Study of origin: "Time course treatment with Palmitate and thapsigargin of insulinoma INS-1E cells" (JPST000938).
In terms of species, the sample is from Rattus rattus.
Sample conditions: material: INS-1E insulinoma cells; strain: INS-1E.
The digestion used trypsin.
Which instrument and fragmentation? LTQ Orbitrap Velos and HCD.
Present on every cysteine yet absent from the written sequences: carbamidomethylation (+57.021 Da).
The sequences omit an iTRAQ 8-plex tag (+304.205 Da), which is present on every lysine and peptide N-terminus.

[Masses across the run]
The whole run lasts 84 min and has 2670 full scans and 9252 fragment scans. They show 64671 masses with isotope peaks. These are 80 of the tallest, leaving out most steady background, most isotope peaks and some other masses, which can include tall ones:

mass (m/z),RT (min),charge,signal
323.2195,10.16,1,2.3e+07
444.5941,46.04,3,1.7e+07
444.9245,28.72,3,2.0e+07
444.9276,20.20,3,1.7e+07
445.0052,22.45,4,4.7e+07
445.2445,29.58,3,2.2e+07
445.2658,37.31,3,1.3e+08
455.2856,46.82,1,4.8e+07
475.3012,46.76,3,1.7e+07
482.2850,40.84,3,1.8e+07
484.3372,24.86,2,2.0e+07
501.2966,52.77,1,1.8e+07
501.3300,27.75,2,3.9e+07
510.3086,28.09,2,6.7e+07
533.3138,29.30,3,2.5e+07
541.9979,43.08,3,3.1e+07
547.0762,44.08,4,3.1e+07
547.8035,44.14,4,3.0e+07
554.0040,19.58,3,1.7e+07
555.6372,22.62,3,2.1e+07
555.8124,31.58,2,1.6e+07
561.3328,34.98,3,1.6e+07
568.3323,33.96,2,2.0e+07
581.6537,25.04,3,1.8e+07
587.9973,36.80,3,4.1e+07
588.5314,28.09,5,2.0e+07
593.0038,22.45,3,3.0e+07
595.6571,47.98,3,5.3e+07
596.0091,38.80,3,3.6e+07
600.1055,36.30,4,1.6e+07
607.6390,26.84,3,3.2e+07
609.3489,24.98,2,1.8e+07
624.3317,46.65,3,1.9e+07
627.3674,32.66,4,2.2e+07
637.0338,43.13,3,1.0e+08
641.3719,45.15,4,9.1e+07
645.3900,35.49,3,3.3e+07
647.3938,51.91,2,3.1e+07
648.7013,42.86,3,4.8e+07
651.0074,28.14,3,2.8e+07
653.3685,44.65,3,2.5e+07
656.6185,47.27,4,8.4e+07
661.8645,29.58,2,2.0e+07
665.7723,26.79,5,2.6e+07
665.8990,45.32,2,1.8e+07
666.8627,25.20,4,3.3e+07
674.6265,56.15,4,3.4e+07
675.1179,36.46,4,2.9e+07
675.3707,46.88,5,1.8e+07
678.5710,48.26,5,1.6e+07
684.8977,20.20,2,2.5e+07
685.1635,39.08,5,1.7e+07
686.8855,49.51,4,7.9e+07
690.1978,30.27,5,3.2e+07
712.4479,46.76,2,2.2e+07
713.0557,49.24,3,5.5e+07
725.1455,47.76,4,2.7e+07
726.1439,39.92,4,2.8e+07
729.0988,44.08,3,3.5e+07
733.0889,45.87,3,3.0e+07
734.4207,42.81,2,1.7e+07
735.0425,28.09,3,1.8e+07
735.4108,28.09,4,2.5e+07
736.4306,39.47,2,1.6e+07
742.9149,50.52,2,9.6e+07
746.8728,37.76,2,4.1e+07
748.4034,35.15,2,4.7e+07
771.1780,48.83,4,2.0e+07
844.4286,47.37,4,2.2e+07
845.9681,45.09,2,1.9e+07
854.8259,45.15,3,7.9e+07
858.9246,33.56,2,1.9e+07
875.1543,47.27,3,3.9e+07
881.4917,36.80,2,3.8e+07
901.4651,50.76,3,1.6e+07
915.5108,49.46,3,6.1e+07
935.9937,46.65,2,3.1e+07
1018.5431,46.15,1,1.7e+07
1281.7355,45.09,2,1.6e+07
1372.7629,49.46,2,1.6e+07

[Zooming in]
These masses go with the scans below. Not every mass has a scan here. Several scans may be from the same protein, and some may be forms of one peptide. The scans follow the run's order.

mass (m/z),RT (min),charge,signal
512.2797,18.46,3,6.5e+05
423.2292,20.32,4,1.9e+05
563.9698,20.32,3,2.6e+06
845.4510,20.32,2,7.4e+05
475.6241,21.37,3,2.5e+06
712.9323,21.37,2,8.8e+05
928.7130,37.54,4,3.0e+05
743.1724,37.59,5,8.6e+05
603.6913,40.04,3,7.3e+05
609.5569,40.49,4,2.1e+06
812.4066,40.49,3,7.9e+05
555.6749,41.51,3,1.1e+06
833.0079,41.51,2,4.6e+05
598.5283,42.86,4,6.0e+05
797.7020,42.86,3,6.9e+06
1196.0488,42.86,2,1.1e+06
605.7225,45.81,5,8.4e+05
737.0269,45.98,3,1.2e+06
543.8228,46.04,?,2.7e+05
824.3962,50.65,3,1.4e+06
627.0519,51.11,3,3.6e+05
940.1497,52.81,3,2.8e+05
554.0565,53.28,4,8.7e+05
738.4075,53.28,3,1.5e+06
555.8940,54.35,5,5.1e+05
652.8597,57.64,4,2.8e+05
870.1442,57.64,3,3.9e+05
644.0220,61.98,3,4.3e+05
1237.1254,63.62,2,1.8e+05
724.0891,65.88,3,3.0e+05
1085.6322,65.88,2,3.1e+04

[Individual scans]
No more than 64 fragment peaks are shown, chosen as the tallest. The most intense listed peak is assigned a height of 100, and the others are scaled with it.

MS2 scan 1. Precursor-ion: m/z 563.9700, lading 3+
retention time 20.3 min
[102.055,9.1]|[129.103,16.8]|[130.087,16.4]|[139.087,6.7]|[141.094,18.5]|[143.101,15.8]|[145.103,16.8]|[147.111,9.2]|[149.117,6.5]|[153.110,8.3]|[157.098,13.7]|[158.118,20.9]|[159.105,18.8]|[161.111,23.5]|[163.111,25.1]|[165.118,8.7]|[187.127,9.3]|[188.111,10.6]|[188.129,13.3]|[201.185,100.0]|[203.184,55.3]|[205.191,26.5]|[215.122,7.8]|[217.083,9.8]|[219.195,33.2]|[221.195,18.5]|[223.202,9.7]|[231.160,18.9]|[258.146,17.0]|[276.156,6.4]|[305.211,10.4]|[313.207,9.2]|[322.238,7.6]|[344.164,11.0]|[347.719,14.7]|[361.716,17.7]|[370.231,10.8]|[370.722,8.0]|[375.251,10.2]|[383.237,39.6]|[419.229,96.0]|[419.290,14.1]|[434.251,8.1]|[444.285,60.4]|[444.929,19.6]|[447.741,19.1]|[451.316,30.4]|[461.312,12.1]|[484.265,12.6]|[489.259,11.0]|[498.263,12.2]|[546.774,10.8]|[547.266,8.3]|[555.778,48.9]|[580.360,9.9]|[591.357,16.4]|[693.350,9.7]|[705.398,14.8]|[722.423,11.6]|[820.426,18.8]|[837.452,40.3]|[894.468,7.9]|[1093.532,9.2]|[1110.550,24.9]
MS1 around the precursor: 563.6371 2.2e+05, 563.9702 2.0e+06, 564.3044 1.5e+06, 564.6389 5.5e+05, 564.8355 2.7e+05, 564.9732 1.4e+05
Peptide candidates:
1) RFNDGTDEK (very high, 99%)
Protein: ATP synthase F(1) complex subunit alpha, mitochondrial (Atp5f1a, P15999, Rattus norvegicus)
Marked peaks: 102.055 [E immonium], 231.160 [b1 2+], 305.211 [tag ion], 361.716 [b3 2+], 419.229 [b4 2+], 447.741 [b5 2+], 451.316 [y1], 461.312 [b1], 489.259 [b6-H2O 2+], 498.263 [b6 2+], 546.774 [b7-H2O 2+], 547.266 [b7-NH3 2+], 555.778 [b7 2+], 580.360 [y2], 591.357 [b2-NH3], 705.398 [b3-NH3], 722.423 [b3], 820.426 [b4-NH3], 837.452 [b4], 894.468 [b5], 1093.532 [b7-NH3], 1110.550 [b7]

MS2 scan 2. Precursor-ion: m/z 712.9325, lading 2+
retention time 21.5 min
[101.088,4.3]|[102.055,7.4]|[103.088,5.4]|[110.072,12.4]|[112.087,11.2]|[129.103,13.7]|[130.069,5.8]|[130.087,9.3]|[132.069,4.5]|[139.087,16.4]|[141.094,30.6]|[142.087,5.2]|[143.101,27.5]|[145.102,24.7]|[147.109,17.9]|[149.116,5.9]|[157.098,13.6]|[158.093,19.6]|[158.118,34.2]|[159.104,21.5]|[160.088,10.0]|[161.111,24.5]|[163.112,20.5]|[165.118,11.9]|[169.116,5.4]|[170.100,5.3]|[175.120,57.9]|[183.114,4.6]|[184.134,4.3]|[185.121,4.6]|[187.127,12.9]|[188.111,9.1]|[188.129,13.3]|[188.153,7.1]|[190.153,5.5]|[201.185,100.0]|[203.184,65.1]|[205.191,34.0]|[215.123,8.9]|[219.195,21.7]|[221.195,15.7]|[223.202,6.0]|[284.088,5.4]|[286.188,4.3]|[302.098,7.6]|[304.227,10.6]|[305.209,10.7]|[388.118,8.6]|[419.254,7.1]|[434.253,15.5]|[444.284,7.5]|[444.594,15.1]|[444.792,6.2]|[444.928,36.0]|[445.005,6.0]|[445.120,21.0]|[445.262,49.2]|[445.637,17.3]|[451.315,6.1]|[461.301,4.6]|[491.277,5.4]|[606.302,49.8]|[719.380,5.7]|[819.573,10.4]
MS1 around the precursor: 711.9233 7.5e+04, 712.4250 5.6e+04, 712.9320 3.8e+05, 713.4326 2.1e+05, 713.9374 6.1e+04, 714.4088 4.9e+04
Peptide candidates:
1) EGDIVKR (very high, 99%)
Protein: ATP synthase F(1) complex subunit alpha, mitochondrial (Atp5f1a, P15999, Rattus norvegicus)
Marked peaks: 102.055 [E immonium], 112.087 [R-NH3 immonium], 158.093 [y1-NH3], 175.120 [y1], 305.209 [tag ion], 434.253 [b1], 491.277 [b2], 606.302 [b3], 719.380 [b4], 819.573 [y4]

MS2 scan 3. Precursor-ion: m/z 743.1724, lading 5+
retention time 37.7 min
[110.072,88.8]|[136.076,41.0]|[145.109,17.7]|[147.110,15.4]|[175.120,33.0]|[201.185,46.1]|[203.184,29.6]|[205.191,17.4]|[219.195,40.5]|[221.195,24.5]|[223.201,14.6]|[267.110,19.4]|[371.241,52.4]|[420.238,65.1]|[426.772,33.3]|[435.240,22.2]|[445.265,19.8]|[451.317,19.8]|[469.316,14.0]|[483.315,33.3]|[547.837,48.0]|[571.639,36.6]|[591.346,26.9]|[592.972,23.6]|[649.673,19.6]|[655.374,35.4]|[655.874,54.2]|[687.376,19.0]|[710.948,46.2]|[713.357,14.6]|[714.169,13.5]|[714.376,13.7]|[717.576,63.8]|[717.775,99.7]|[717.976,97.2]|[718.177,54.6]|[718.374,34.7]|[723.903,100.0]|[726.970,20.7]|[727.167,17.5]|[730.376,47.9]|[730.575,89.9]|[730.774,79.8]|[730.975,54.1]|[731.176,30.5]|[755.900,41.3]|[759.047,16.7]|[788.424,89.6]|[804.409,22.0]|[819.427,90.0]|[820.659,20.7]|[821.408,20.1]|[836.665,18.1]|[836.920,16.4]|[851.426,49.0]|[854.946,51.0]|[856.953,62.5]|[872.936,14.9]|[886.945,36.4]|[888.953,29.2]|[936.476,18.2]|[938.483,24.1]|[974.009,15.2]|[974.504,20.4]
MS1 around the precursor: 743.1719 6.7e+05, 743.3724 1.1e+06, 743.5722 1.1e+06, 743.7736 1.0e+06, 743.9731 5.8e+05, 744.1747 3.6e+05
Peptide candidates:
1) DKLESEM(ox)EDAYHEHQANLLRQDLM(ox)R (very high, 99%)
Protein: Splicing factor proline and glutamine rich (Sfpq, A0ABZ3NND6, Rattus norvegicus)
Marked peaks: 110.072 [H immonium], 136.076 [Y immonium], 175.120 [y1], 371.241 [y3-CH4SO], 420.238 [b1], 426.772 [b2 2+], 435.240 [y3], 483.315 [b3 2+], 547.837 [b4 2+], 591.346 [b5 2+], 592.972 [y14 3+], 655.374 [y11-CH4SO 2+], 655.874 [b6 2+], 687.376 [y11 2+], 723.903 [y12-CH4SO 2+], 730.376 [parent-CH4SO 5+], 730.575 [parent-CH4SO 5+ isotope], 730.774 [parent-CH4SO 5+ 2nd isotope], 730.975 [parent-CH4SO 5+ 3rd isotope], 755.900 [y12 2+], 851.426 [b9 2+], 856.953 [y14-CH4SO 2+], 886.945 [b10 2+], 888.953 [y14 2+]

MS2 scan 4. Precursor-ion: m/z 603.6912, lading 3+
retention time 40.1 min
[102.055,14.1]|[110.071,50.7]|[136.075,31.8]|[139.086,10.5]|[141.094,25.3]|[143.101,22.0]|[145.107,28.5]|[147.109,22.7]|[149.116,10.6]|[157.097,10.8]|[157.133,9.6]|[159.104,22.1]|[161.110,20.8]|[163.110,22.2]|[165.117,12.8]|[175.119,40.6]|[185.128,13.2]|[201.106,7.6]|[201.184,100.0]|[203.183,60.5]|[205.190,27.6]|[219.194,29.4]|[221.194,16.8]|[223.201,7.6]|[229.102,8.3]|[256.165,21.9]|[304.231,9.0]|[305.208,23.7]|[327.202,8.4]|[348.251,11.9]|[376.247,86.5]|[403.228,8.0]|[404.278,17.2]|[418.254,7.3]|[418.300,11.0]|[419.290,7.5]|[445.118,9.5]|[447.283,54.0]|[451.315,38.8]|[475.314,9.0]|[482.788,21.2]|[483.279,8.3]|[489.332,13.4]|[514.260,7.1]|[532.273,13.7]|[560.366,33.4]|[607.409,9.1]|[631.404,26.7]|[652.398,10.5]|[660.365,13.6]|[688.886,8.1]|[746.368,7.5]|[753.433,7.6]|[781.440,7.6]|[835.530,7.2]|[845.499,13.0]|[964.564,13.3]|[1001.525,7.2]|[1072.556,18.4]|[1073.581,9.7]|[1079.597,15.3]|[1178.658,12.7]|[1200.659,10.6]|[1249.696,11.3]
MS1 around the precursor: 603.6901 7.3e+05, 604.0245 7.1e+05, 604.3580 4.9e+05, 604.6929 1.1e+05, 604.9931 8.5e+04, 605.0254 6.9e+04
Peptide candidates:
1) AALAVDEVERK (very high, 99%)
Protein: Eukaryotic translation initiation factor 4 gamma 1 (Eif4g1, D3ZU13, Rattus norvegicus)
Marked peaks: 102.055 [E immonium], 256.165 [int. ALA], 305.208 [tag ion], 348.251 [a1], 376.247 [b1], 419.290 [a2], 447.283 [b2], 451.315 [y1], 482.788 [y5 2+], 514.260 [int. EVER], 560.366 [b3], 607.409 [y2], 631.404 [b4], 835.530 [y4], 845.499 [b6], 964.564 [y5], 1079.597 [y6], 1178.658 [y7], 1249.696 [y8]

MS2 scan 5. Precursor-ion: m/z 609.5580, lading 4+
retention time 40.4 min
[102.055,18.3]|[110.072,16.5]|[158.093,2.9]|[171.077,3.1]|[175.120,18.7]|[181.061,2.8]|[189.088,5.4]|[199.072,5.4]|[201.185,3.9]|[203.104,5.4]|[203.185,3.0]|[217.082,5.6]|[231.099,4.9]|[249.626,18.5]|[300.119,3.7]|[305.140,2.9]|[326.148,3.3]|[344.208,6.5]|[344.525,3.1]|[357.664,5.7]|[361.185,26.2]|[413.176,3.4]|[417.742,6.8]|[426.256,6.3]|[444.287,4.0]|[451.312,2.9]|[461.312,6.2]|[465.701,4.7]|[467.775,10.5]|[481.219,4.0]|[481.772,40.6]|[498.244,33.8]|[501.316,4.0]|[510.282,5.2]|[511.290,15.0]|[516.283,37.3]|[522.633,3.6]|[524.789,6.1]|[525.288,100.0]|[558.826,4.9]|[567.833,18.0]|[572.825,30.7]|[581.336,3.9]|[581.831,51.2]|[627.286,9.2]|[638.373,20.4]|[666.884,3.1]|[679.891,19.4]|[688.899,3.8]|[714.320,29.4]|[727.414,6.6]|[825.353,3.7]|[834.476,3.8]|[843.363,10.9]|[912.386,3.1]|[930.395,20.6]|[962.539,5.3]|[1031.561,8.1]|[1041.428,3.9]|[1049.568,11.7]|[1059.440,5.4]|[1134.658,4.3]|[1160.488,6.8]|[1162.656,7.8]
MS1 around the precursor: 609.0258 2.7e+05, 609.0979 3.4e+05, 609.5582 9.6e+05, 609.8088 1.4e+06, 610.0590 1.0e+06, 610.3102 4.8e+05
Peptide candidates:
1) RPEFQSLLTESESEHGER (very high, 99%)
Protein: RCG25289 (Epm2aip1, A6I3J2, Rattus norvegicus)
Marked peaks: 102.055 [E immonium], 110.072 [H immonium], 158.093 [y1-NH3], 175.120 [y1], 189.088 [int. ES-CO], 199.072 [int. ES-H2O], 203.104 [int. TE-CO], 217.082 [int. ES], 231.099 [int. TE], 249.626 [y4 2+], 305.140 [y5-H2O 2+], 344.208 [b3 2+], 357.664 [y6 2+], 361.185 [y3], 413.176 [y7-H2O 2+], 417.742 [b4 2+], 461.312 [b1], 465.701 [y8 2+], 481.219 [y4-NH3], 481.772 [b5 2+], 498.244 [y4], 516.283 [b6-H2O 2+], 525.288 [b6 2+], 572.825 [b7-H2O 2+], 581.831 [b7 2+], 627.286 [y5], 638.373 [b8 2+], 679.891 [b9-H2O 2+], 688.899 [b9 2+], 714.320 [y6], 825.353 [y7-H2O], 834.476 [b4], 843.363 [y7], 912.386 [y8-H2O], 930.395 [y8], 962.539 [b5], 1031.561 [b6-H2O], 1041.428 [y9-H2O], 1049.568 [b6], 1059.440 [y9], 1134.658 [a7], 1160.488 [y10], 1162.656 [b7]

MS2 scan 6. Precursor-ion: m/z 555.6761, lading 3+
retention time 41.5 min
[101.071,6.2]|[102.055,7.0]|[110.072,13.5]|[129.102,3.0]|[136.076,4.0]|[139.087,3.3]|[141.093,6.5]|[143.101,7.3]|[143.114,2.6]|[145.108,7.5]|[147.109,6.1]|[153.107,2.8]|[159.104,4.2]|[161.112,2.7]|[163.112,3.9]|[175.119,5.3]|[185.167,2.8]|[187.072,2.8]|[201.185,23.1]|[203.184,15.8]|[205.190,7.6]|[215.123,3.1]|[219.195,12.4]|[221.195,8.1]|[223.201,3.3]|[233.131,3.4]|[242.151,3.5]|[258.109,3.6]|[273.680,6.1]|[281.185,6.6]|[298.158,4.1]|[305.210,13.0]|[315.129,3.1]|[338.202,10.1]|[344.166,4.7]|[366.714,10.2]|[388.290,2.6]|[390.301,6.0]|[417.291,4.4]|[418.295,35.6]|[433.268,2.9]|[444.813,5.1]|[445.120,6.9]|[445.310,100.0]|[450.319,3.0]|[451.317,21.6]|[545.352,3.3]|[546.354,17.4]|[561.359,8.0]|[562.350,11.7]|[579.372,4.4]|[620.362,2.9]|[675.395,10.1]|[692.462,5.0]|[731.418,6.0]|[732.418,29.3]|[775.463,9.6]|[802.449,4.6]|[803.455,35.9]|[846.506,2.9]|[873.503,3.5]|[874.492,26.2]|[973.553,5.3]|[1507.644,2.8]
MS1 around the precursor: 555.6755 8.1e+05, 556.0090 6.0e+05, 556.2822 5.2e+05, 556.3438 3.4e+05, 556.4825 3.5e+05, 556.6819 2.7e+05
Peptide candidates:
1) IQEGAAVLQK (very high, 99%)
Protein: ADP-ribosylation factor 4 (Arf4, P61751, Rattus norvegicus)
Marked peaks: 101.071 [Q immonium], 102.055 [E immonium], 242.151 [int. AAV], 258.109 [int. EGA], 305.210 [tag ion], 315.129 [int. QEG], 390.301 [a1], 418.295 [b1], 451.317 [y1], 546.354 [b2], 561.359 [y2-H2O], 562.350 [y2-NH3], 579.372 [y2], 675.395 [b3], 692.462 [y3], 732.418 [b4], 775.463 [a5], 803.455 [b5], 846.506 [a6], 874.492 [b6], 973.553 [b7]

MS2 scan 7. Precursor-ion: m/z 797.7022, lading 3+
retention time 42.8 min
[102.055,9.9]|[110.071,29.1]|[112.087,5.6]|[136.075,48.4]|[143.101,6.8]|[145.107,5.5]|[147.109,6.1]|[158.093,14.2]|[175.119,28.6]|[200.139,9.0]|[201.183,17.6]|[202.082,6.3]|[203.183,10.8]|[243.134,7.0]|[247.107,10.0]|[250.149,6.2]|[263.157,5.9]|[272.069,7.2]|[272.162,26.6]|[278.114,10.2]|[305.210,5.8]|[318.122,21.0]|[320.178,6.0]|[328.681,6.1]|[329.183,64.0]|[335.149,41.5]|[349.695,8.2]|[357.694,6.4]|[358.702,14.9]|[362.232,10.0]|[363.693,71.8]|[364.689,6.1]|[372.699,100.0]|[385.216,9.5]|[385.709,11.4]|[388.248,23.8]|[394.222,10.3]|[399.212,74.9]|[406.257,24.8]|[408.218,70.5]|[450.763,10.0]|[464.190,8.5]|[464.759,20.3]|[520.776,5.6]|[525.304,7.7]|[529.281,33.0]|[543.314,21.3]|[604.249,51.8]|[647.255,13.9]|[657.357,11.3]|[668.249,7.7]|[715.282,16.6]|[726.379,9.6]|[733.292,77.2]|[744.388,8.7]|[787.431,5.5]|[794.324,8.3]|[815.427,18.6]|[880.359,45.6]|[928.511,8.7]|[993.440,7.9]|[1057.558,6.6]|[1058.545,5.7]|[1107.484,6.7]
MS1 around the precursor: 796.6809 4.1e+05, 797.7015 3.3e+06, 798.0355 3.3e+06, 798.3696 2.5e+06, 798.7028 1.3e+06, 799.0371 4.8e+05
Peptide candidates:
1) THNSALEYNIFEGM(ox)ECR (very high, 99%)
Protein: Dihydropyrimidinase-related protein 2 (Dpysl2, P47942, Rattus norvegicus)
Marked peaks: 102.055 [E immonium], 110.071 [H immonium], 112.087 [R-NH3 immonium], 136.075 [Y immonium], 158.093 [y1-NH3], 175.119 [y1], 202.082 [int. NS], 243.134 [int. LE], 263.157 [b2-H2O 2+], 272.162 [b2 2+], 278.114 [int. YN], 305.210 [tag ion], 318.122 [y2-NH3], 320.178 [b3-H2O 2+], 329.183 [b3 2+], 335.149 [y2], 363.693 [b4-H2O 2+], 372.699 [b4 2+], 399.212 [b5-H2O 2+], 406.257 [b1], 408.218 [b5 2+], 464.190 [y3], 464.759 [b6 2+], 525.304 [b2-H2O], 529.281 [b7 2+], 543.314 [b2], 604.249 [y5-CH4SO], 657.357 [b3], 668.249 [y5], 726.379 [b4-H2O], 733.292 [y6-CH4SO], 744.388 [b4], 787.431 [a5], 815.427 [b5], 880.359 [y7-CH4SO], 928.511 [b6], 993.440 [y8-CH4SO], 1057.558 [b7], 1058.545 [b7 isotope], 1107.484 [y9-CH4SO]

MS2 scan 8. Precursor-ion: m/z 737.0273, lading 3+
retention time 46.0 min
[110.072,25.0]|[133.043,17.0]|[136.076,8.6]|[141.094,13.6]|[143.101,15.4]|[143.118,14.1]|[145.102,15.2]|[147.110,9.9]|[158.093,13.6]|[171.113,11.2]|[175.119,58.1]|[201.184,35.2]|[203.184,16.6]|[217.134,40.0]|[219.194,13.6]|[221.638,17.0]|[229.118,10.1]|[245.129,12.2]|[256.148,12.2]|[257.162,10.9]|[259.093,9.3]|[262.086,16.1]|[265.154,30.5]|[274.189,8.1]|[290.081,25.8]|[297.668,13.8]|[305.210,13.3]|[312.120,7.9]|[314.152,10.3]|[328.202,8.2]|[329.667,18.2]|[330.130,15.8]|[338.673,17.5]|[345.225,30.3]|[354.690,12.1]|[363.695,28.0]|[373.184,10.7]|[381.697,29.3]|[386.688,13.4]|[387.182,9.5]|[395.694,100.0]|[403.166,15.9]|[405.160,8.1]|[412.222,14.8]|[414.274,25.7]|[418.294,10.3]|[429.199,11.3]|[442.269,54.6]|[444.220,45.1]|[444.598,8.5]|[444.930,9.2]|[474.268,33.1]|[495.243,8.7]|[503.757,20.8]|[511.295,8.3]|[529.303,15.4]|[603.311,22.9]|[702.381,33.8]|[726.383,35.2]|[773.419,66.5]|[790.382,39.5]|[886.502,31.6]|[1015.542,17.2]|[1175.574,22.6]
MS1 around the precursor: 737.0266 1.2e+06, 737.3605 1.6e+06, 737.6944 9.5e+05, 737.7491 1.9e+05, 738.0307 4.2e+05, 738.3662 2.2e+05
Peptide candidates:
1) HSM(ox)NPFCEIAVEEAVR (very high, 99%)
Protein: Electron transfer flavoprotein subunit beta (Etfb, Q68FU3, Rattus norvegicus)
Marked peaks: 110.072 [H immonium], 133.043 [C(cam) immonium], 143.118 [int. AV-CO], 158.093 [y1-NH3], 171.113 [int. AV], 175.119 [y1], 217.134 [int. PF-CO], 221.638 [b1 2+], 229.118 [int. VE], 245.129 [int. PF], 256.148 [b2-H2O 2+], 257.162 [y2-NH3], 259.093 [int. EE], 262.086 [int. M(ox)N], 265.154 [b2 2+], 274.189 [y2], 290.081 [int. CE], 305.210 [tag ion], 312.120 [int. EEA-H2O], 328.202 [y3-NH3], 329.667 [b3-H2O 2+], 330.130 [int. EEA], 338.673 [b3 2+], 345.225 [y3], 386.688 [b4-H2O 2+], 387.182 [b4-NH3 2+], 395.694 [b4 2+], 403.166 [int. CEI], 405.160 [int. PFC], 414.274 [a1], 429.199 [int. AVEE], 442.269 [b1], 444.220 [b5 2+], 474.268 [y4], 511.295 [b2-H2O], 529.303 [b2], 603.311 [y5], 702.381 [y6], 726.383 [b4-CH4SO], 773.419 [y7], 790.382 [b4], 886.502 [y8], 1015.542 [y9], 1175.574 [y10]

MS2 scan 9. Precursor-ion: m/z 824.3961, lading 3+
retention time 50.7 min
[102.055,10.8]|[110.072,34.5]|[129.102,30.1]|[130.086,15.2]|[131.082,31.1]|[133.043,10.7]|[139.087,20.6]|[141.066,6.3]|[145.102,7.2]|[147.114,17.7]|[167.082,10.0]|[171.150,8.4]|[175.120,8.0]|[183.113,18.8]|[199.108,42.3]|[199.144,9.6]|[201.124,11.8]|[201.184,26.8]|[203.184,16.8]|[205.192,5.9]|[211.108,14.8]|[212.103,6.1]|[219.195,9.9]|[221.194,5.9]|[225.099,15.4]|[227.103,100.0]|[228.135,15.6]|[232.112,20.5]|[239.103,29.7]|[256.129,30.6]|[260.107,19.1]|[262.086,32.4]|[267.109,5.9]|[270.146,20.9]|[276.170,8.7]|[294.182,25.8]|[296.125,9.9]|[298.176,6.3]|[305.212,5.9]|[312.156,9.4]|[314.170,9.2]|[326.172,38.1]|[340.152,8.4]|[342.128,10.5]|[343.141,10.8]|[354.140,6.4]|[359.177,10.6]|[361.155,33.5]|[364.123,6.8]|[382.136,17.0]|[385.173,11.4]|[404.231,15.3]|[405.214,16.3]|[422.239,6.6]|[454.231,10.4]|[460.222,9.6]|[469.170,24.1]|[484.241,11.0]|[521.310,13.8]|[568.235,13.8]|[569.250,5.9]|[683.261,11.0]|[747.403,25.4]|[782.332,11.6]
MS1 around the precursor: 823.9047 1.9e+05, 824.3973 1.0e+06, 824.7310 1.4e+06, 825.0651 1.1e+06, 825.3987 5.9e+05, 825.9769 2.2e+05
Peptide candidates: unknown

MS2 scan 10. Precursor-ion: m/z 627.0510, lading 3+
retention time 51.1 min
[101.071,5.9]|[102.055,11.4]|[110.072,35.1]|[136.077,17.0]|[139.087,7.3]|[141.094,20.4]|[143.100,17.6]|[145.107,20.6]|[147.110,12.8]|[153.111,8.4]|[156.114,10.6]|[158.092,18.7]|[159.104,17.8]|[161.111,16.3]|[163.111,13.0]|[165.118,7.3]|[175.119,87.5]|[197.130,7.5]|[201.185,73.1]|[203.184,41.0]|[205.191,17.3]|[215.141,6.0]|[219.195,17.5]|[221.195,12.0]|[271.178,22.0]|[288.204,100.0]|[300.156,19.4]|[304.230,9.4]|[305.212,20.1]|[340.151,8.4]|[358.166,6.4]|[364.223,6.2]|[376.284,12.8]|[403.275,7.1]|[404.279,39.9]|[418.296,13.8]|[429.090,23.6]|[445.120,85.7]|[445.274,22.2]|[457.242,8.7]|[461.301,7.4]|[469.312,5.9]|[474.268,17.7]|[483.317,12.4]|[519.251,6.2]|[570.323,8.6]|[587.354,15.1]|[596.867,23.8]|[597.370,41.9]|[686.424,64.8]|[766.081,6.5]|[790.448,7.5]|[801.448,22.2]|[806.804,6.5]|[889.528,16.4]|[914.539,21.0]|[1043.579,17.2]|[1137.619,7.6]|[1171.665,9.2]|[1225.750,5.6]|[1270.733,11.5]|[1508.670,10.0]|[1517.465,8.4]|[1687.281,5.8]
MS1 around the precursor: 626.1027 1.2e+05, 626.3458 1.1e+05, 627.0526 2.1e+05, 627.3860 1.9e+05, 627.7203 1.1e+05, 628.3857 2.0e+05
Peptide candidates:
1) VKELDVLGELR (very high, 99%)
Protein: Golgin B1 (Golgb1, G3V6A8, Rattus norvegicus)
Marked peaks: 102.055 [E immonium], 158.092 [y1-NH3], 175.119 [y1], 271.178 [y2-NH3], 288.204 [y2], 300.156 [int. LGE], 305.212 [tag ion], 340.151 [int. ELD-H2O], 358.166 [int. ELD], 376.284 [a1], 404.279 [b1], 457.242 [y4-NH3], 474.268 [y4], 483.317 [b3 2+], 570.323 [y5-NH3], 587.354 [y5], 597.370 [b5 2+], 686.424 [y6], 801.448 [y7], 914.539 [y8], 1043.579 [y9]

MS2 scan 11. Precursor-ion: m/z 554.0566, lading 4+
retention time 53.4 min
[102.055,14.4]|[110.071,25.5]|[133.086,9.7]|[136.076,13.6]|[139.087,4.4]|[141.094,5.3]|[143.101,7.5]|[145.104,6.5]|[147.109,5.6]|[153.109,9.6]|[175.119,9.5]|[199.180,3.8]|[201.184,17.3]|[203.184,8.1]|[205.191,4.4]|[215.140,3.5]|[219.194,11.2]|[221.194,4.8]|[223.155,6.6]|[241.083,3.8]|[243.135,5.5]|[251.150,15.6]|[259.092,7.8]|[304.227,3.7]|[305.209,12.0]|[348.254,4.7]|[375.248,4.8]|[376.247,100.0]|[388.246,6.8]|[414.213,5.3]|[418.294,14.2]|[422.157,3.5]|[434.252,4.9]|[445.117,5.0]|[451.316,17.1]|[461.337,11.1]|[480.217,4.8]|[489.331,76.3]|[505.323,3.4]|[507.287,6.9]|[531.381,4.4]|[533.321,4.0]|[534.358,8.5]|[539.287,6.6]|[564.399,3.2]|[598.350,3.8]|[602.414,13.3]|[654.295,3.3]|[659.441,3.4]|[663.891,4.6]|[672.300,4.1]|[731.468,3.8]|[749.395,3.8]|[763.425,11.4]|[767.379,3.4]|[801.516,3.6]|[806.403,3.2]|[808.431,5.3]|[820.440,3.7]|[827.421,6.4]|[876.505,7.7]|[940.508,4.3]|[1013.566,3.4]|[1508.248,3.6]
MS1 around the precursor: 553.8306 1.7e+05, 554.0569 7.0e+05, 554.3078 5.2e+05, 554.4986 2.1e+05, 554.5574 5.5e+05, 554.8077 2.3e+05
Peptide candidates:
1) AIIEEYLHLNDM(ox)K (very high, 99%)
Protein: Eukaryotic translation initiation factor 4 gamma 1 (Eif4g1, D3ZU13, Rattus norvegicus)
Marked peaks: 102.055 [E immonium], 110.071 [H immonium], 136.076 [Y immonium], 215.140 [int. IE-CO], 223.155 [int. LH-CO], 241.083 [int. EE-H2O], 243.135 [int. IE], 251.150 [int. LH], 259.092 [int. EE], 305.209 [tag ion], 348.254 [a1], 376.247 [b1], 414.213 [y4 2+], 422.157 [int. EEY], 451.316 [y1], 461.337 [a2], 480.217 [int. HLND], 489.331 [b2], 507.287 [y6-CH4SO 2+], 534.358 [y2-CH4SO], 539.287 [y6 2+], 598.350 [y2], 602.414 [b3], 763.425 [y4-CH4SO], 806.403 [y10 2+], 808.431 [b11 2+], 827.421 [y4], 876.505 [y5-CH4SO], 940.508 [y5], 1013.566 [y6-CH4SO]

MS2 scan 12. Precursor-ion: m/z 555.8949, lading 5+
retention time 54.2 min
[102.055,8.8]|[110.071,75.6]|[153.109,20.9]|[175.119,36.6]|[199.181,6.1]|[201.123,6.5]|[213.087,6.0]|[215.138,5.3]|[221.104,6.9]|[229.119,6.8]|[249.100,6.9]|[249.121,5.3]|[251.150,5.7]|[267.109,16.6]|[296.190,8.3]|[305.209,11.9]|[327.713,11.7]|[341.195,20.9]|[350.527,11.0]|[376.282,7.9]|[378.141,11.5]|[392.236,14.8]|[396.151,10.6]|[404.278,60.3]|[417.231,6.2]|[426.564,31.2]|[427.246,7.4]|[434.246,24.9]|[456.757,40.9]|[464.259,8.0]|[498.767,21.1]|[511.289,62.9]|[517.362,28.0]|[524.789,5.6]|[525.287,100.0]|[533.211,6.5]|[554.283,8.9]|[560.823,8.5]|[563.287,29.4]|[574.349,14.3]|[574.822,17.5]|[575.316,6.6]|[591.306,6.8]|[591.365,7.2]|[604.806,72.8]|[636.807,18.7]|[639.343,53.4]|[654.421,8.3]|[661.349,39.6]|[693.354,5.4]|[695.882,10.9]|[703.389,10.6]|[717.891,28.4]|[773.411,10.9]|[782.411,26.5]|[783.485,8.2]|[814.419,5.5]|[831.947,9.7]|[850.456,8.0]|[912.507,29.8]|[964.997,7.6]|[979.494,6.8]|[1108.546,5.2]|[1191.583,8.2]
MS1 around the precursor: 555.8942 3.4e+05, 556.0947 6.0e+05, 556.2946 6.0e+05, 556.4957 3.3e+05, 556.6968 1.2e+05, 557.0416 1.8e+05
Peptide candidates:
1) VLHEEHVELLM(ox)EEFEFLRR (very high, 99%)
Protein: Biliverdin reductase A (Blvra, P46844, Rattus norvegicus)
Marked peaks: 102.055 [E immonium], 110.071 [H immonium], 175.119 [y1], 201.123 [int. VE-CO], 229.119 [int. VE], 249.100 [int. HE-H2O], 251.150 [int. LH], 267.109 [int. HE], 296.190 [y4 2+], 305.209 [tag ion], 327.713 [b3 2+], 350.527 [b6 3+], 376.282 [a1], 378.141 [int. HEE-H2O], 392.236 [b4 2+], 396.151 [int. HEE], 404.278 [b1], 426.564 [b8 3+], 434.246 [y6 2+], 456.757 [b5 2+], 464.259 [b9 3+], 498.767 [y7 2+], 517.362 [b2], 525.287 [b6 2+], 533.211 [int. HEEH], 554.283 [y8-H2O 2+], 563.287 [y8 2+], 574.349 [y4-NH3], 574.822 [b7 2+], 575.316 [b7 2+ isotope], 591.365 [y4], 604.806 [y9-CH4SO 2+], 636.807 [y9 2+], 639.343 [b8 2+], 654.421 [b3], 661.349 [y10-CH4SO 2+], 693.354 [y10 2+], 695.882 [b9 2+], 703.389 [y5-NH3], 782.411 [y12-CH4SO 2+], 814.419 [y12 2+], 850.456 [y6-NH3], 912.507 [b5], 979.494 [y7-NH3], 1108.546 [y8-NH3]

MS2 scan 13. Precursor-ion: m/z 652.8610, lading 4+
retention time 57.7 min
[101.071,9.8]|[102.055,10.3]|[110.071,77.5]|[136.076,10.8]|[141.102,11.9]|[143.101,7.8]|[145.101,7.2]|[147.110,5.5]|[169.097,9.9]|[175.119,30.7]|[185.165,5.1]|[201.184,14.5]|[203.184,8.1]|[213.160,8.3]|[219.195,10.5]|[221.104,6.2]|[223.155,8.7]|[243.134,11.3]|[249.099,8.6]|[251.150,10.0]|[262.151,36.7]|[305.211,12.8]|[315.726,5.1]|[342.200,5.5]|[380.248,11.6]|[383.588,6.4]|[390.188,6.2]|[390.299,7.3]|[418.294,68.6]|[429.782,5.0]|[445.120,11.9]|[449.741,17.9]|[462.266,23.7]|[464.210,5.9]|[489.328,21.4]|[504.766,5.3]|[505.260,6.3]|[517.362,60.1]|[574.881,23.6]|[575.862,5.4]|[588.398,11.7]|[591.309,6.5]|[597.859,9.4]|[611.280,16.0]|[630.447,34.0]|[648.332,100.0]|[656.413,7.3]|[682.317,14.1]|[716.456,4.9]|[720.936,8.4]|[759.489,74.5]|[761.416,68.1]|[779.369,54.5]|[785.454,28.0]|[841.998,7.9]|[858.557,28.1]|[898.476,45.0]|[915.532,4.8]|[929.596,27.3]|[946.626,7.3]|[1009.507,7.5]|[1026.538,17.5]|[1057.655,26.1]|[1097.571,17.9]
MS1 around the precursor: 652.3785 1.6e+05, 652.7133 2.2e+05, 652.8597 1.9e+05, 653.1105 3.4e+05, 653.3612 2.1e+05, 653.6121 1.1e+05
Peptide candidates:
1) LAVQKYEELFPAFSDSR (very high, 99%)
Protein: Alpha-soluble NSF attachment protein (Napa, P54921, Rattus norvegicus)
Marked peaks: 101.071 [Q immonium], 102.055 [E immonium], 136.076 [Y immonium], 175.119 [y1], 262.151 [y2], 305.211 [tag ion], 390.188 [y7 2+], 390.299 [a1], 418.294 [b1], 464.210 [y4], 489.328 [b2], 574.881 [b5 2+], 588.398 [b3], 611.280 [y5], 656.413 [b6 2+], 682.317 [y6], 716.456 [b4], 720.936 [b7 2+], 779.369 [y7], 785.454 [b8 2+], 841.998 [b9 2+], 915.532 [b10 2+]
Probable second peptide in the scan: LVLEVAQHLGESTVR [z=3] - 462.266 [y4], 517.362 [b2], 591.309 [y5], 630.447 [b3], 648.332 [y6], 759.489 [b4], 761.416 [y7], 858.557 [b5], 898.476 [y8], 929.596 [b6], 1026.538 [y9], 1057.655 [b7], 1097.571 [y10]

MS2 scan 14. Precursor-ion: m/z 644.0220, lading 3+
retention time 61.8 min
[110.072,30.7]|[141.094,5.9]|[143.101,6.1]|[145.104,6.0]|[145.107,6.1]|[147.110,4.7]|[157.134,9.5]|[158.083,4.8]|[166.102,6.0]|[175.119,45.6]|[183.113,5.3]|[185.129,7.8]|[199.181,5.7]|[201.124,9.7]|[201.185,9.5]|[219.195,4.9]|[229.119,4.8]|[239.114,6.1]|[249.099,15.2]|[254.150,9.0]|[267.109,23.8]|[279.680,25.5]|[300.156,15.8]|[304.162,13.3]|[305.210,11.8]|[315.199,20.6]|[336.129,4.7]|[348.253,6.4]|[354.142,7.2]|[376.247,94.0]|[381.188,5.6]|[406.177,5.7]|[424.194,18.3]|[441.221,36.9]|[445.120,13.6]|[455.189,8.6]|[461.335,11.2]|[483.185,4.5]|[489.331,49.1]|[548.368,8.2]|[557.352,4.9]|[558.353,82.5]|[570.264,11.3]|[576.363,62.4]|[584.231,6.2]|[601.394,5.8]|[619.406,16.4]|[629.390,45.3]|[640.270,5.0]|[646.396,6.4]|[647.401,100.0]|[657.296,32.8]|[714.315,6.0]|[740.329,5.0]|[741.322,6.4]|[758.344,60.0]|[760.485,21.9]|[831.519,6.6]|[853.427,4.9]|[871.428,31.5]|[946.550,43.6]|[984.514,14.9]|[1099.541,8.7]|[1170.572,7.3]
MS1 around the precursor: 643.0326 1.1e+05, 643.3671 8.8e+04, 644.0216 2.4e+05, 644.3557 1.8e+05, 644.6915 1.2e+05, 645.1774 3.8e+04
Peptide candidates:
1) ALSAIADLLTSEHER (very high, 99%)
Protein: Catenin delta 1 (Ctnnd1, A0ABK0LIE1, Rattus norvegicus)
Marked peaks: 110.072 [H immonium], 157.134 [int. AI-CO], 175.119 [y1], 183.113 [int. LS-H2O], 185.129 [int. AI], 201.124 [int. LS], 229.119 [int. DL], 239.114 [int. EH-CO], 249.099 [int. EH-H2O], 267.109 [int. EH], 300.156 [int. IAD], 304.162 [y2], 305.210 [tag ion], 336.129 [int. SEH-H2O], 348.253 [a1], 354.142 [int. SEH], 376.247 [b1], 424.194 [y3-NH3], 441.221 [y3], 455.189 [int. TSEH], 461.335 [a2], 483.185 [int. SEHE], 489.331 [b2], 548.368 [a3], 558.353 [b3-H2O], 570.264 [y4], 576.363 [b3], 619.406 [a4], 629.390 [b4-H2O], 640.270 [y5-NH3], 647.401 [b4], 657.296 [y5], 740.329 [y6-H2O], 741.322 [y6-NH3], 758.344 [y6], 760.485 [b5], 831.519 [b6], 853.427 [y7-H2O], 871.428 [y7], 946.550 [b7], 984.514 [y8], 1099.541 [y9], 1170.572 [y10]

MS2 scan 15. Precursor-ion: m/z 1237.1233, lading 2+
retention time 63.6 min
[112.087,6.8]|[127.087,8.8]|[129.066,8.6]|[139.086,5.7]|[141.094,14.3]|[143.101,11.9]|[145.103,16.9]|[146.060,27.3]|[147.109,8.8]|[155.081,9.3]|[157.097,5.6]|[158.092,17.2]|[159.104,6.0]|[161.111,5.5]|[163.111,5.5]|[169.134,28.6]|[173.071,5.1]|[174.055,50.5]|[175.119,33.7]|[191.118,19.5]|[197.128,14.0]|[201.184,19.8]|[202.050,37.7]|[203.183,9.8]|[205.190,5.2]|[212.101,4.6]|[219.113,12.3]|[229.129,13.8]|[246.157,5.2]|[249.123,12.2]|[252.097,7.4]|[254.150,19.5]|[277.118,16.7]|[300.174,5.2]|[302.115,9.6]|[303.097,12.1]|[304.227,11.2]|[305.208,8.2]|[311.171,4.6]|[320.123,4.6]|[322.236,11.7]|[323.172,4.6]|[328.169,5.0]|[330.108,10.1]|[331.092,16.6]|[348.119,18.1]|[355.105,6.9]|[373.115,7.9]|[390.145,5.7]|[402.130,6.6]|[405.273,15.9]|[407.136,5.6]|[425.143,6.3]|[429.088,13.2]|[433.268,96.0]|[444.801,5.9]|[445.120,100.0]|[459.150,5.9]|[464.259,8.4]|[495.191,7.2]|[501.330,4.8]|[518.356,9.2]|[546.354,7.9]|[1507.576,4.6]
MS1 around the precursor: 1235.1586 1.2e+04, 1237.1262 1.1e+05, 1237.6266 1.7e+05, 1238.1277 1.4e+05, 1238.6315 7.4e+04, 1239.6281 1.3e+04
Peptide candidates: no reliable match

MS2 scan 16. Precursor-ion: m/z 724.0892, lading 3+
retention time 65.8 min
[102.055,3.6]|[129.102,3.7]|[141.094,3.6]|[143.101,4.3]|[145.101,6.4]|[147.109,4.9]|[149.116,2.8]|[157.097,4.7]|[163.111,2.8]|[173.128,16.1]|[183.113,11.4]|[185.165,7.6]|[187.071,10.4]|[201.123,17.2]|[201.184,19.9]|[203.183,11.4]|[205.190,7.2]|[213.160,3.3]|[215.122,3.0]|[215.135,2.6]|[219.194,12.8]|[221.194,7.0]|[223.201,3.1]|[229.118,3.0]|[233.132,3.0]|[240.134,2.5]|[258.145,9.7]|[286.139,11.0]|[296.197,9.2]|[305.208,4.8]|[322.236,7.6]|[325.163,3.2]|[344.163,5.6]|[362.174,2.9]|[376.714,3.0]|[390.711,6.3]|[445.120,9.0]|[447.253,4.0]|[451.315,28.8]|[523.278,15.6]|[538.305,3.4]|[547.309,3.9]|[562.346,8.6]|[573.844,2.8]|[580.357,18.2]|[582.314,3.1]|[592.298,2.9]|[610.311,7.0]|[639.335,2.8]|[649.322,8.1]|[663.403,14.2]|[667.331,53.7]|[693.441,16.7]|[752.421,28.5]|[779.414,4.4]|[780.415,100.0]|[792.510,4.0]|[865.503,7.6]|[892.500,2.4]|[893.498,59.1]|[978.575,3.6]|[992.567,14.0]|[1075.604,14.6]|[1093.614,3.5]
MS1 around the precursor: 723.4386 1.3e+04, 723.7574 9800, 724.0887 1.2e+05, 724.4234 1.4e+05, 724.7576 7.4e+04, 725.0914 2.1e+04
Peptide candidates:
1) W(diox)SGLLVTVGEVLEK (high, 90%)
Protein: Protein PRRC1 (Prrc1, Q3T1I4, Rattus norvegicus)
Marked peaks: 102.055 [E immonium], 129.102 [int. VG-CO], 157.097 [int. VG], 173.128 [int. VT-CO], 183.113 [int. VT-H2O], 185.165 [int. LV-CO], 187.071 [int. GE], 201.123 [int. VT], 213.160 [int. LV], 229.118 [int. EV], 240.134 [int. SGL-H2O], 258.145 [int. SGL], 286.139 [int. VGE], 305.208 [tag ion], 451.315 [y1], 523.278 [b1], 562.346 [y2-H2O], 580.357 [y2], 582.314 [a2], 592.298 [b2-H2O], 610.311 [b2], 639.335 [a3], 649.322 [b3-H2O], 667.331 [b3], 693.441 [y3], 752.421 [a4], 780.415 [b4], 792.510 [y4], 865.503 [a5], 893.498 [b5], 978.575 [y6], 992.567 [b6], 1075.604 [b7-H2O], 1093.614 [b7]

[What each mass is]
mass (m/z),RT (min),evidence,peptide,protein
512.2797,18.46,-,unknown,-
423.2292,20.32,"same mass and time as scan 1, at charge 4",RFNDGTDEK,Atp5f1a
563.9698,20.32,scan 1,RFNDGTDEK,Atp5f1a
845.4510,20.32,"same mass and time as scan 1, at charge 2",RFNDGTDEK,Atp5f1a
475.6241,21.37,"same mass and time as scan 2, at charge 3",EGDIVKR,Atp5f1a
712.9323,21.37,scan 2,EGDIVKR,Atp5f1a
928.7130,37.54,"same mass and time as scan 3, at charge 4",DKLESEM(ox)EDAYHEHQANLLRQDLM(ox)R,Sfpq
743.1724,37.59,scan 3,DKLESEM(ox)EDAYHEHQANLLRQDLM(ox)R,Sfpq
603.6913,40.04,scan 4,AALAVDEVERK,Eif4g1
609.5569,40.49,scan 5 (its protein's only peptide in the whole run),RPEFQSLLTESESEHGER,Epm2aip1 (rests on one peptide)
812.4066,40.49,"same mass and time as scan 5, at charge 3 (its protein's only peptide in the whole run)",RPEFQSLLTESESEHGER,Epm2aip1 (rests on one peptide)
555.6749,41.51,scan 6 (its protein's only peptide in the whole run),IQEGAAVLQK,Arf4 (rests on one peptide)
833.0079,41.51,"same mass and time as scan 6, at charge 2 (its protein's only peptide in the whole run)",IQEGAAVLQK,Arf4 (rests on one peptide)
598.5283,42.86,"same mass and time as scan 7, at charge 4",THNSALEYNIFEGM(ox)ECR,Dpysl2
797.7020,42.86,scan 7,THNSALEYNIFEGM(ox)ECR,Dpysl2
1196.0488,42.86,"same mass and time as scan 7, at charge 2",THNSALEYNIFEGM(ox)ECR,Dpysl2
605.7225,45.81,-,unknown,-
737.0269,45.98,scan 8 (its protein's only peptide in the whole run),HSM(ox)NPFCEIAVEEAVR,Etfb (rests on one peptide)
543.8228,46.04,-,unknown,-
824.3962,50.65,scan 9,unknown,-
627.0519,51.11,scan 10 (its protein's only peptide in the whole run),VKELDVLGELR,Golgb1 (rests on one peptide)
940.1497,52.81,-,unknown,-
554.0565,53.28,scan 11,AIIEEYLHLNDM(ox)K,Eif4g1
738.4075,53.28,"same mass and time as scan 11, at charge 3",AIIEEYLHLNDM(ox)K,Eif4g1
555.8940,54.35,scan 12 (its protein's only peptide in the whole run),VLHEEHVELLM(ox)EEFEFLRR,Blvra (rests on one peptide)
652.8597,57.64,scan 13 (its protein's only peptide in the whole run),LAVQKYEELFPAFSDSR,Napa (rests on one peptide)
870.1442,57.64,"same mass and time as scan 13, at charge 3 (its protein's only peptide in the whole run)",LAVQKYEELFPAFSDSR,Napa (rests on one peptide)
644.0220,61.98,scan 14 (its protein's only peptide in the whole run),ALSAIADLLTSEHER,Ctnnd1 (rests on one peptide)
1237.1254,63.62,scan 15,unknown,-
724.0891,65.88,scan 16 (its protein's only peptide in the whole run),W(diox)SGLLVTVGEVLEK,Prrc1 (rests on one peptide)
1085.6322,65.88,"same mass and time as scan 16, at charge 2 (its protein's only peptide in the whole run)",W(diox)SGLLVTVGEVLEK,Prrc1 (rests on one peptide)

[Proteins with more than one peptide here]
- Scans 1 and 2: 2 peptides of ATP synthase F(1) complex subunit alpha, mitochondrial (Atp5f1a, P15999, Rattus norvegicus). These scans cover residues 127-133 and 231-239 of its 553 residues.
- Scans 4 and 11: 2 peptides of Eukaryotic translation initiation factor 4 gamma 1 (Eif4g1, D3ZU13, Rattus norvegicus). These scans cover residues 1234-1244 and 1247-1259 of its 1599 residues.